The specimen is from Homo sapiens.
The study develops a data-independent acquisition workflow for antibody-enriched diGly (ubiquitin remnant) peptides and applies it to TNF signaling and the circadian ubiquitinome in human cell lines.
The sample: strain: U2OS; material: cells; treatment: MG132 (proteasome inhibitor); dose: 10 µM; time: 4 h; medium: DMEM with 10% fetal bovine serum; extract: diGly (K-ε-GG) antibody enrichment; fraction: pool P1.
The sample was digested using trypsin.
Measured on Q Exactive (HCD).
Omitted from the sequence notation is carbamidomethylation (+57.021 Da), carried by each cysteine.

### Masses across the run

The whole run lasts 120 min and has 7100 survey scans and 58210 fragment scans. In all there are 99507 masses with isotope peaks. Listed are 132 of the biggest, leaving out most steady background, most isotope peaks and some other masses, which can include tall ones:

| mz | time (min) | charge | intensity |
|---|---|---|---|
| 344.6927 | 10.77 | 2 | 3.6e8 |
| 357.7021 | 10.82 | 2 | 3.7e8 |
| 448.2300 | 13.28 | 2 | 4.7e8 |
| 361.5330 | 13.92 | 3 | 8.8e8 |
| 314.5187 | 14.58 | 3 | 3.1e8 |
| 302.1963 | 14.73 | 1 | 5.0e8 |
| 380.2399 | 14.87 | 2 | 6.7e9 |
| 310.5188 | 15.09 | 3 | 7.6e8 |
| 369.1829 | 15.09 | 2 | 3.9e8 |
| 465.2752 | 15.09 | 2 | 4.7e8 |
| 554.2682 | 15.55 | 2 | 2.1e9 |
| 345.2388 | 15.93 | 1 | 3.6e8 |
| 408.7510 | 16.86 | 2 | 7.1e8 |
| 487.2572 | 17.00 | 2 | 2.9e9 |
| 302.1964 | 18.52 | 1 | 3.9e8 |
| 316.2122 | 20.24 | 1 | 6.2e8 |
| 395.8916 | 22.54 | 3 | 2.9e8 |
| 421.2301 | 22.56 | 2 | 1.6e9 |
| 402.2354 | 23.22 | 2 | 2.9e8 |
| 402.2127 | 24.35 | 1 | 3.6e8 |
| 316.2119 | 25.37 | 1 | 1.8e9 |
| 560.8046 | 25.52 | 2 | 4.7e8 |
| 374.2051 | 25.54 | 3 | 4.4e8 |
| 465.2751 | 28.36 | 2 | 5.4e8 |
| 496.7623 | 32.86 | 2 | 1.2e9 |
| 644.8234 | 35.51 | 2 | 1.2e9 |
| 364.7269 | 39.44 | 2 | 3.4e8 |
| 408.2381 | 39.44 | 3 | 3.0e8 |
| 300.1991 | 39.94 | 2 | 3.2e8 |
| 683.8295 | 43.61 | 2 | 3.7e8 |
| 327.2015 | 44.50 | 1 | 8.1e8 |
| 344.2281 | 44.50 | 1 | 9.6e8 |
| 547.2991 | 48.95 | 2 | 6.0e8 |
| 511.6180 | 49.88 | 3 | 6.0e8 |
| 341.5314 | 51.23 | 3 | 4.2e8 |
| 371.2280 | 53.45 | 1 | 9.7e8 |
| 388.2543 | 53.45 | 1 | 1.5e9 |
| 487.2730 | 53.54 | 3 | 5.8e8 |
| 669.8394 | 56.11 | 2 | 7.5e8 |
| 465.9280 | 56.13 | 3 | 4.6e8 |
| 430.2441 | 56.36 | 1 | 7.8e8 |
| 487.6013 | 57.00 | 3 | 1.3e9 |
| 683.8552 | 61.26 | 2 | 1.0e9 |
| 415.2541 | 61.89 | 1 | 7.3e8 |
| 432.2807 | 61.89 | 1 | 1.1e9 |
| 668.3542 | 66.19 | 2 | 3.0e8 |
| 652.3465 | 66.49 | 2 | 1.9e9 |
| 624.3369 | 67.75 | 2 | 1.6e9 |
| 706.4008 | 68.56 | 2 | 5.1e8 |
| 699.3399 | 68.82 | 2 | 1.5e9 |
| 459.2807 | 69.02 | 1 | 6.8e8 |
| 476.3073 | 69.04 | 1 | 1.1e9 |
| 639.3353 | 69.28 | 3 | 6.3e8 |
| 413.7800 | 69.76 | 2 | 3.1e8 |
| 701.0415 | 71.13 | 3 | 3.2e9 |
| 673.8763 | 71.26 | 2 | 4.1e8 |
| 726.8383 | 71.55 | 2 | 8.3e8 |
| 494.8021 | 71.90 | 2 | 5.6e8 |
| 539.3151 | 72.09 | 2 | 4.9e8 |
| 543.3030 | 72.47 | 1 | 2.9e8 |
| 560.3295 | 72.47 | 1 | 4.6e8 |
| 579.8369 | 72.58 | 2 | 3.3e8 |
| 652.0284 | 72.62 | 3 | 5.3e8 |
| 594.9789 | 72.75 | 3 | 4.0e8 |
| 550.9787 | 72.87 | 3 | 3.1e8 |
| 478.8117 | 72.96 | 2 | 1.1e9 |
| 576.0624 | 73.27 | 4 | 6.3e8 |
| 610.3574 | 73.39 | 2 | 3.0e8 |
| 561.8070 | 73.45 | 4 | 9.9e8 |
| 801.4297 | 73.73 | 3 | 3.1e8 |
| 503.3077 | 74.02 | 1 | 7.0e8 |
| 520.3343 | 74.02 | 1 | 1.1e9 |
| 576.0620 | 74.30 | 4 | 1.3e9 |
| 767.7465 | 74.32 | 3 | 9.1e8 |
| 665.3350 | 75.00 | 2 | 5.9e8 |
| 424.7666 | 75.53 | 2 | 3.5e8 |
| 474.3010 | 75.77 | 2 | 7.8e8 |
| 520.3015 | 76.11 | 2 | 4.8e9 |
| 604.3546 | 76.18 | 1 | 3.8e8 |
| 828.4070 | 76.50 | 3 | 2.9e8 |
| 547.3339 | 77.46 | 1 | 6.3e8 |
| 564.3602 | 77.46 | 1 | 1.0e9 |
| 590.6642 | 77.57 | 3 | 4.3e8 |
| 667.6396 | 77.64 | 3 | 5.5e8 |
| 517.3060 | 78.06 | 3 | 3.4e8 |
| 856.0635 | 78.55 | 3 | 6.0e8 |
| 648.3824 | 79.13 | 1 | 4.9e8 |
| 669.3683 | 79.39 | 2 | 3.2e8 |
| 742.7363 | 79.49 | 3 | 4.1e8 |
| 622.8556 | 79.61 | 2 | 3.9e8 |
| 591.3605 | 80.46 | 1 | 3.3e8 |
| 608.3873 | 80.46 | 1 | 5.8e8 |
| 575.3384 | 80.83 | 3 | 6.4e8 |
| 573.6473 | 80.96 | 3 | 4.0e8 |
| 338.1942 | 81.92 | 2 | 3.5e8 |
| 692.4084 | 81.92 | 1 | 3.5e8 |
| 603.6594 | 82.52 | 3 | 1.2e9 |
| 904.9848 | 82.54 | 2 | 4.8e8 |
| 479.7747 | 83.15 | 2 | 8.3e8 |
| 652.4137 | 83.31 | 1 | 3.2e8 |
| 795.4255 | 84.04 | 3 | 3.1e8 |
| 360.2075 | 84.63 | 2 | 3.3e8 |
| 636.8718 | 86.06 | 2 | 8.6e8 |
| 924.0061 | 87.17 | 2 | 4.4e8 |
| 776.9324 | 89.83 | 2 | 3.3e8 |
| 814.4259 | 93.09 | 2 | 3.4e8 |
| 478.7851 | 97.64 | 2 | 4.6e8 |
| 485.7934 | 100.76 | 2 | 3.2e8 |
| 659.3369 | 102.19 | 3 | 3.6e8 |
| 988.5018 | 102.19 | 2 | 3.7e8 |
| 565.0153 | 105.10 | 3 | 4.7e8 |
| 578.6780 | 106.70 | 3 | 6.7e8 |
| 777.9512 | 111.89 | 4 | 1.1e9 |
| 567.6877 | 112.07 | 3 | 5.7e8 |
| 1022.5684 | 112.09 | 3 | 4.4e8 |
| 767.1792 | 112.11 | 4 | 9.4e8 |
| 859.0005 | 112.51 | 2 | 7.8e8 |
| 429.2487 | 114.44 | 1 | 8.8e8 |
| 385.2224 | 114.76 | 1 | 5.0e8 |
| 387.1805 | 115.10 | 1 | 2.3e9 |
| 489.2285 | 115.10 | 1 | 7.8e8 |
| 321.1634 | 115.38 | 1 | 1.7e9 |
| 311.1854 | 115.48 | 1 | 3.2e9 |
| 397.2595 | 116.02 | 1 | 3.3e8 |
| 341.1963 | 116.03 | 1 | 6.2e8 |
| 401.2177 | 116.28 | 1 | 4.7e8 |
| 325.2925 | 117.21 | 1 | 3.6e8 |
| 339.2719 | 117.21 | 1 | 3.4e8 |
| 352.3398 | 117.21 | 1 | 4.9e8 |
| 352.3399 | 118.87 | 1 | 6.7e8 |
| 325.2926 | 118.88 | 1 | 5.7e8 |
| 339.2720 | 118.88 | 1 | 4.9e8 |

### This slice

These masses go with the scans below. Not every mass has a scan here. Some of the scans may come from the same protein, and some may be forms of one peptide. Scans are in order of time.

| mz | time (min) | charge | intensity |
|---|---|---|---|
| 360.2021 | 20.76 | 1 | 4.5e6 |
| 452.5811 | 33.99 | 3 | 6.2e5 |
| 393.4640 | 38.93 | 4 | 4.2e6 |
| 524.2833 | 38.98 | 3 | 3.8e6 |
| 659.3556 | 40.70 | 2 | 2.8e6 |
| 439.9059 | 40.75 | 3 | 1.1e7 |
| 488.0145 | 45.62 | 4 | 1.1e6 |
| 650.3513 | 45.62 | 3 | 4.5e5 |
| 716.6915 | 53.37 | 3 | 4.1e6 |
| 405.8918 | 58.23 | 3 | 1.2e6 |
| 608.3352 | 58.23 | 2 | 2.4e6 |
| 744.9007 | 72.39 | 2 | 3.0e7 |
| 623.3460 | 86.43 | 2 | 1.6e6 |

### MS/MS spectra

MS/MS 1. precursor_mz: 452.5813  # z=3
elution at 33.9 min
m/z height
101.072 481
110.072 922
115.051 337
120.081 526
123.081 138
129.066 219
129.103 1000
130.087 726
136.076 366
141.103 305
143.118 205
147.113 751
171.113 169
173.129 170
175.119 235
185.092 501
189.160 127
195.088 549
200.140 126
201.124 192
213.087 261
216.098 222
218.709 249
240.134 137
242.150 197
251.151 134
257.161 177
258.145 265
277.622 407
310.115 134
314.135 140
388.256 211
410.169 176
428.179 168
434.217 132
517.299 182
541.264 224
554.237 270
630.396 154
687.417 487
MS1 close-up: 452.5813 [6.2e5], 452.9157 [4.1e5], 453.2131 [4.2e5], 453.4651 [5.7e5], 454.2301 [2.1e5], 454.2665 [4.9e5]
Matched peaks: 147.113: y1 +K, 388.256: y3 +LQ, 630.396: y4 +K[+114.0429], 687.417: y5 +G, 213.087: b2 +DP, 314.135: b3 +T, 428.179: b4 +N, 541.264: b5 +L, 129.103: y1-18, 130.087: y1-17, 257.161: y2-18, 258.145: y2-17, 410.169: b4-18, 185.092: a2, 101.072: Imm-Q
Likeliest peptide: DPTNLQGK[+114.0429]LQK, very strong
From: Spectrin alpha chain, non-erythrocytic 1 (SPTAN1, Q13813)

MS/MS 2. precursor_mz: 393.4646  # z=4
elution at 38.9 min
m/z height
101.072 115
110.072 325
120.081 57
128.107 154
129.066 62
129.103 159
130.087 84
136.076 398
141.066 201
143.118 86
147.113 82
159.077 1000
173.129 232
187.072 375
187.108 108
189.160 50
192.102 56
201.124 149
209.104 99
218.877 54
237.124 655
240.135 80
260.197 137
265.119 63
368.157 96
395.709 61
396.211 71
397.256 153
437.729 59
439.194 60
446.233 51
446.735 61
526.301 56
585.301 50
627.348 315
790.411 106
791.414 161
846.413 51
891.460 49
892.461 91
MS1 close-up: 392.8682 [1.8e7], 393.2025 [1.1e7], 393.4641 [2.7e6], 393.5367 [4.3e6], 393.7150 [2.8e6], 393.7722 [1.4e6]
Matched peaks: 147.113: y1 +K, 846.413: y7, 129.066: b2 +AG, 129.103: y1-18, 130.087: y1-17, 201.124: y2-17, 101.072: a2, 110.072: Imm-H, 136.076: Imm-Y
Likeliest peptide: AGQK[+114.0429]LIDVNHYAK, strong
From: Spectrin alpha chain, non-erythrocytic 1 (SPTAN1, Q13813)

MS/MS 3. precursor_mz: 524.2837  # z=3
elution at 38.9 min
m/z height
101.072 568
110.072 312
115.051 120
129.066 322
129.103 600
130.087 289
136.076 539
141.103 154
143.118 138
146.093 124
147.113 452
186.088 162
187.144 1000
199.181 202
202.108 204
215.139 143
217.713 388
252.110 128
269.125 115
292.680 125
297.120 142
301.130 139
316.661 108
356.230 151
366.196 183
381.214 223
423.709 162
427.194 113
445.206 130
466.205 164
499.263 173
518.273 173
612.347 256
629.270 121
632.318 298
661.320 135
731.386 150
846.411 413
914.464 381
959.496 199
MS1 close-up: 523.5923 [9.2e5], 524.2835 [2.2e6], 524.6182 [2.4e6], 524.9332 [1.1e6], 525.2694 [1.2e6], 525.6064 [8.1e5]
Same neutral mass as scan 2, in a different charge state and at about the same time. Shared peaks include scan 2's b2, y1 and y7.
Matched peaks: 147.113: y1 +K, 381.214: y3 +YA, 518.273: y4 +H, 632.318: y5 +N, 316.661: y5^2+, 731.386: y6 +V, 366.196: y6^2+, 846.411: y7 +D, 423.709: y7^2+, 959.496: y8 +I, 129.066: b2 +AG, 499.263: b4 +QK[+114.0429], 612.347: b5 +L, 129.103: y1-18, 130.087: y1-17, 101.072: a2, 186.088: internal-GQ, 252.110: internal-NH, 301.130: internal-HY, 356.230: internal-K[+114.0429]L, 466.205: internal-DVNH, 110.072: Imm-H, 136.076: Imm-Y
Likeliest peptide: AGQK[+114.0429]LIDVNHYAK, very strong
From: Spectrin alpha chain, non-erythrocytic 1 (SPTAN1, Q13813)

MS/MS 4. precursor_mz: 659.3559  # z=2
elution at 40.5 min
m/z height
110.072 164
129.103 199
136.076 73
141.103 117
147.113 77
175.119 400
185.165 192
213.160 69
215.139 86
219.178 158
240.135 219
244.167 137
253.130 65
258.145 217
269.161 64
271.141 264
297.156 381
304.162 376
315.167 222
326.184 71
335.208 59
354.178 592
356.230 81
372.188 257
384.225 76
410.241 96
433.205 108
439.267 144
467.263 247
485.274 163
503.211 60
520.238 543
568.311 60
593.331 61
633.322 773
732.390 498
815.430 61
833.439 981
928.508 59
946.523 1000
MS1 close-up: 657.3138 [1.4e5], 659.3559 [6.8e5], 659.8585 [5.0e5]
Matched peaks: 175.119: y1 +R, 304.162: y2 +E, 433.205: y3 +E, 520.238: y4 +S, 633.322: y5 +L, 732.390: y6 +V, 833.439: y7 +T, 946.523: y8 +L, 372.188: b2 +EK[+114.0429], 485.274: b3 +L, 503.211: y4-17, 815.430: y7-18, 928.508: y8-18, 354.178: b2-18, 467.263: b3-18, 568.311: b4-18, 185.165: internal-VL-28, 213.160: internal-VL, 215.139: internal-LT, 356.230: internal-K[+114.0429]L
Likeliest peptide: EK[+114.0429]LTVLSEER, very strong
From: Spectrin alpha chain, non-erythrocytic 1 (SPTAN1, Q13813)

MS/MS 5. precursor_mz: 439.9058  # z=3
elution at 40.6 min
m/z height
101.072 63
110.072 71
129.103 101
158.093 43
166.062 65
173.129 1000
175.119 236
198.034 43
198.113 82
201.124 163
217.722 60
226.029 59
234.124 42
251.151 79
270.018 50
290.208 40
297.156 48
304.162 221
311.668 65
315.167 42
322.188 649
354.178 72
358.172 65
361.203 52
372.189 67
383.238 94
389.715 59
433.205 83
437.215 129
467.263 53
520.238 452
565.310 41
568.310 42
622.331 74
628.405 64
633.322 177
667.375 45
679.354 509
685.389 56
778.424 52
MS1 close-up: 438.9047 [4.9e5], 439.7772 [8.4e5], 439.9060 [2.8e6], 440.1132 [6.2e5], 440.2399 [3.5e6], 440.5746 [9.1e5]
The same neutral mass as scan 4, at another charge and at about the same time. The peaks in common include that scan's b2, y1, y2, y3, y4 and y5.
Matched peaks: 175.119: y1 +R, 304.162: y2 +E, 433.205: y3 +E, 520.238: y4 +S, 633.322: y5 +L, 372.189: b2 +EK[+114.0429], 685.389: b5 +LTV, 158.093: y1-17, 354.178: b2-18, 467.263: b3-18, 568.310: b4-18, 667.375: b5-18
Likeliest peptide: EK[+114.0429]LTVLSEER, very strong
From: Spectrin alpha chain, non-erythrocytic 1 (SPTAN1, Q13813)

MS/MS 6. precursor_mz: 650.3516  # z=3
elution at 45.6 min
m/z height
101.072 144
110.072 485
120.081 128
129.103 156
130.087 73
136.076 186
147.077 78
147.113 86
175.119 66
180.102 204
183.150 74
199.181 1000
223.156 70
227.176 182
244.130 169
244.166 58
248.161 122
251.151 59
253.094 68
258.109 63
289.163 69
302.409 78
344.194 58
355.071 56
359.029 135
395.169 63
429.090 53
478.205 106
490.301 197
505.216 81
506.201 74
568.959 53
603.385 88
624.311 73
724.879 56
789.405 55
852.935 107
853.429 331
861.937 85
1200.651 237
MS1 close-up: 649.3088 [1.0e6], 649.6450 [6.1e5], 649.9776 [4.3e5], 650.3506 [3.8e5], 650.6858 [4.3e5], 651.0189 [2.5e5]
Matched peaks: 147.113: y1 +K, 248.161: y2 +T, 490.301: y3 +K[+114.0429], 603.385: y4 +I, 1200.651: y9, 861.937: y13^2+, 227.176: b2 +LI, 129.103: y1-18, 130.087: y1-17, 724.879: y11-17^2+, 852.935: y13-18^2+, 853.429: y13-17^2+, 199.181: a2, 258.109: internal-QE, 344.194: internal-K[+114.0429]T, 395.169: internal-EQH, 101.072: Imm-Q, 110.072: Imm-H
Likeliest peptide: LIQEQHPEEELIK[+114.0429]TK, strong
From: Spectrin alpha chain, non-erythrocytic 1 (SPTAN1, Q13813)

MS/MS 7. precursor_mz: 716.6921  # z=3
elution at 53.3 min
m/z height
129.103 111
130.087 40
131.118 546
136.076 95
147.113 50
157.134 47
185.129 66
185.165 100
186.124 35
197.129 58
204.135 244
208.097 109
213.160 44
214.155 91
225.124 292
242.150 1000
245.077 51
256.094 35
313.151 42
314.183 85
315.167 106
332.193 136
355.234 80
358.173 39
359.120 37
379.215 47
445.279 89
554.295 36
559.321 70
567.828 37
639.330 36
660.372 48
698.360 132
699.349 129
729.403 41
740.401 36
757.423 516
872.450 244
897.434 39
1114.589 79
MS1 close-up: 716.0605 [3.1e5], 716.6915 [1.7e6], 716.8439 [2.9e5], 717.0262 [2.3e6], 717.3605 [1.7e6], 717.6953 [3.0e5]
Matched peaks: 147.113: y1 +K, 204.135: y2 +G, 332.193: y3 +Q, 445.279: y4 +L, 559.321: y5 +N, 660.372: y6 +T, 757.423: y7 +P, 379.215: y7^2+, 872.450: y8 +D, 1114.589: y9 +K[+114.0429], 639.330: y10^2+ +Y, 242.150: b2 +LQ, 355.234: b3 +I, 129.103: y1-18, 130.087: y1-17, 186.124: y2-18, 314.183: y3-18, 315.167: y3-17, 740.401: y7-17, 225.124: b2-17, 214.155: a2, 157.134: internal-IA-28, 185.129: internal-IA, 245.077: internal-DE, 313.151: internal-PTN, 358.173: internal-K[+114.0429]D, 359.120: internal-DEN, 554.295: internal-PTNLQ, 136.076: Imm-Y
Likeliest peptide: LQIASDENYK[+114.0429]DPTNLQGK, very strong
From: Spectrin alpha chain, non-erythrocytic 1 (SPTAN1, Q13813)

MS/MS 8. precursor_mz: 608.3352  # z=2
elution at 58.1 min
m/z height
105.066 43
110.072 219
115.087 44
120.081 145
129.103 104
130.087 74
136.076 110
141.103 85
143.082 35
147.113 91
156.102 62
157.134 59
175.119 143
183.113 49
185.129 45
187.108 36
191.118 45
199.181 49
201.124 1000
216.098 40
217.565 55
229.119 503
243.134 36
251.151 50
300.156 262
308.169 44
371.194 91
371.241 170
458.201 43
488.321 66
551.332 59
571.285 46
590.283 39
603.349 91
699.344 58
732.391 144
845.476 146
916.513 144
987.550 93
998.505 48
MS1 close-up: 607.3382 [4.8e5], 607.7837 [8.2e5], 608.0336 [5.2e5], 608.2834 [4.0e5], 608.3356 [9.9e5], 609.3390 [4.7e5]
Matched peaks: 147.113: y1 +K, 488.321: y3 +K[+114.0429]V, 603.349: y4 +D, 732.391: y5 +E, 845.476: y6 +L, 916.513: y7 +A, 987.550: y8 +A, 229.119: b2 +DL, 300.156: b3 +A, 371.194: b4 +A, 129.103: y1-18, 130.087: y1-17, 201.124: a2, 115.087: internal-AA-28, 143.082: internal-AA, 157.134: internal-LA-28, 185.129: internal-LA, 243.134: internal-LE
Likeliest peptide: DLAALEDK[+114.0429]VK, very strong
From: Spectrin alpha chain, non-erythrocytic 1 (SPTAN1, Q13813)

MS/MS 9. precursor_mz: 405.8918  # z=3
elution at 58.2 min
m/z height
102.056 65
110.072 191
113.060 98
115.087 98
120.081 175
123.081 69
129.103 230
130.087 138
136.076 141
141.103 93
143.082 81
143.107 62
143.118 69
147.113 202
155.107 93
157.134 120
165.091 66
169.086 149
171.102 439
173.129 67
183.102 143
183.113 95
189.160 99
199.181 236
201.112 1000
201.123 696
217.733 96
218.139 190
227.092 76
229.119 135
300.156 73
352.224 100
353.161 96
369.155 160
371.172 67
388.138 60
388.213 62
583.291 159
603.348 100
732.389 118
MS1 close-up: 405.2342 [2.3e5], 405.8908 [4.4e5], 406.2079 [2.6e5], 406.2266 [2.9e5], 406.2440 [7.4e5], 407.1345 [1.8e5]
The same neutral mass as scan 8, at another charge and at about the same time. The peaks in common include scan 8's b2, b3, y1, y4 and y5.
Matched peaks: 147.113: y1 +K, 603.348: y4 +DK[+114.0429]V, 732.389: y5 +E, 229.119: b2 +DL, 300.156: b3 +A, 129.103: y1-18, 130.087: y1-17, 201.123: a2, 102.056: Imm-E
Likeliest peptide: DLAALEDK[+114.0429]VK, very strong
From: Spectrin alpha chain, non-erythrocytic 1 (SPTAN1, Q13813)

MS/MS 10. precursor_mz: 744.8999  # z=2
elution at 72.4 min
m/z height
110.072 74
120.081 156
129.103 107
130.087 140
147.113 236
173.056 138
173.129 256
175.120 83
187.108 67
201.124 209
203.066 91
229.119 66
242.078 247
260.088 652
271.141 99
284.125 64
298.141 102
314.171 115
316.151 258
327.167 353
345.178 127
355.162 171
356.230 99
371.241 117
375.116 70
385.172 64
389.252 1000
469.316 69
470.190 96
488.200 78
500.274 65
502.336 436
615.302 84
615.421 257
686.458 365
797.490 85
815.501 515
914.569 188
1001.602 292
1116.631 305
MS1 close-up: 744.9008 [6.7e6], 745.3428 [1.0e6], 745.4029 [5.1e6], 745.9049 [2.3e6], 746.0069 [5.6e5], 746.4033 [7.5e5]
Matched peaks: 147.113: y1 +K, 389.252: y2 +K[+114.0429], 502.336: y3 +I, 615.421: y4 +L, 686.458: y5 +A, 815.501: y6 +E, 914.569: y7 +V, 1001.602: y8 +S, 1116.631: y9 +D, 173.056: b2 +GD, 260.088: b3 +S, 488.200: b5 +LD, 129.103: y1-18, 130.087: y1-17, 371.241: y2-18, 797.490: y6-18, 242.078: b3-18, 355.162: b4-18, 470.190: b5-18, 173.129: internal-SL-28, 187.108: internal-SV, 201.124: internal-SL, 203.066: internal-DS, 229.119: internal-LD, 298.141: internal-DSL-18, 314.171: internal-EAL, 316.151: internal-DSL, 356.230: internal-IK[+114.0429], 469.316: internal-LIK[+114.0429]
Likeliest peptide: GDSLDSVEALIK[+114.0429]K, weak; or GDSLDSVEALLK[+114.0429]K, weak
The I/L forms fit the peaks equally well.
From: Spectrin alpha chain, non-erythrocytic 1 (SPTAN1, Q13813)

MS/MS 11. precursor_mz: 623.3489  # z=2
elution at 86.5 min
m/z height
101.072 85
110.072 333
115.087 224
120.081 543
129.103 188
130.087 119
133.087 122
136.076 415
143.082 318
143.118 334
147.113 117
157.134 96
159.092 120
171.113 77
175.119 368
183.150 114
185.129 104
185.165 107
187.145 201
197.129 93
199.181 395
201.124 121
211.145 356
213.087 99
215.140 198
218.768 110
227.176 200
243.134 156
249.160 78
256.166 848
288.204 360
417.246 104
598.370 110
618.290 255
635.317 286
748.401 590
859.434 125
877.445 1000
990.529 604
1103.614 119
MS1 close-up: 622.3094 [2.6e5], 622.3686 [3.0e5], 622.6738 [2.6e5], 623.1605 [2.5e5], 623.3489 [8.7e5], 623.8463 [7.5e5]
Matched peaks: 175.119: y1 +R, 288.204: y2 +L, 417.246: y3 +E, 635.317: y4 +W[+31.9898], 748.401: y5 +L, 877.445: y6 +E, 990.529: y7 +L, 1103.614: y8 +L, 143.082: b2 +AA, 256.166: b3 +L, 618.290: y4-17, 859.434: y6-18, 115.087: a2, 157.134: internal-AL-28, 185.129: internal-AL, 199.181: internal-LL-28, 215.140: internal-LE-28, 227.176: internal-LL, 243.134: internal-LE, 159.092: Imm-W
Likeliest peptide: AALLELW[+31.9898]ELR, strong
From: Spectrin alpha chain, non-erythrocytic 1 (SPTAN1, Q13813)

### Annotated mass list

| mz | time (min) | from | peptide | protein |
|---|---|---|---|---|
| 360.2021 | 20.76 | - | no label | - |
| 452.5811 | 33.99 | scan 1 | DPTNLQGK[+114.0429]LQK | SPTAN1 |
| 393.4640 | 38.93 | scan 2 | AGQK[+114.0429]LIDVNHYAK | SPTAN1 |
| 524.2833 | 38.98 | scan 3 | AGQK[+114.0429]LIDVNHYAK | SPTAN1 |
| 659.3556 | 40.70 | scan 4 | EK[+114.0429]LTVLSEER | SPTAN1 |
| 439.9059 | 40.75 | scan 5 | EK[+114.0429]LTVLSEER | SPTAN1 |
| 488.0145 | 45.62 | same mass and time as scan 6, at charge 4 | LIQEQHPEEELIK[+114.0429]TK | SPTAN1 |
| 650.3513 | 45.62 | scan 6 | LIQEQHPEEELIK[+114.0429]TK | SPTAN1 |
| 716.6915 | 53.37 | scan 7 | LQIASDENYK[+114.0429]DPTNLQGK | SPTAN1 |
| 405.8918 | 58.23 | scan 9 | DLAALEDK[+114.0429]VK | SPTAN1 |
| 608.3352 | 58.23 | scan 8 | DLAALEDK[+114.0429]VK | SPTAN1 |
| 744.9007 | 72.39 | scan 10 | GDSLDSVEALIK[+114.0429]K (I or L uncertain) | SPTAN1 |
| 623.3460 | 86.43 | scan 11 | AALLELW[+31.9898]ELR | SPTAN1 |

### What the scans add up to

- Scans 1, 2, 3, 4, 5, 6, 7, 8, 9, 10 and 11: 8 peptides of Spectrin alpha chain, non-erythrocytic 1 (SPTAN1, Q13813). These scans cover residues 64-84, 215-229, 303-312, 440-459, 496-508 and 634-646 of its 2472 residues.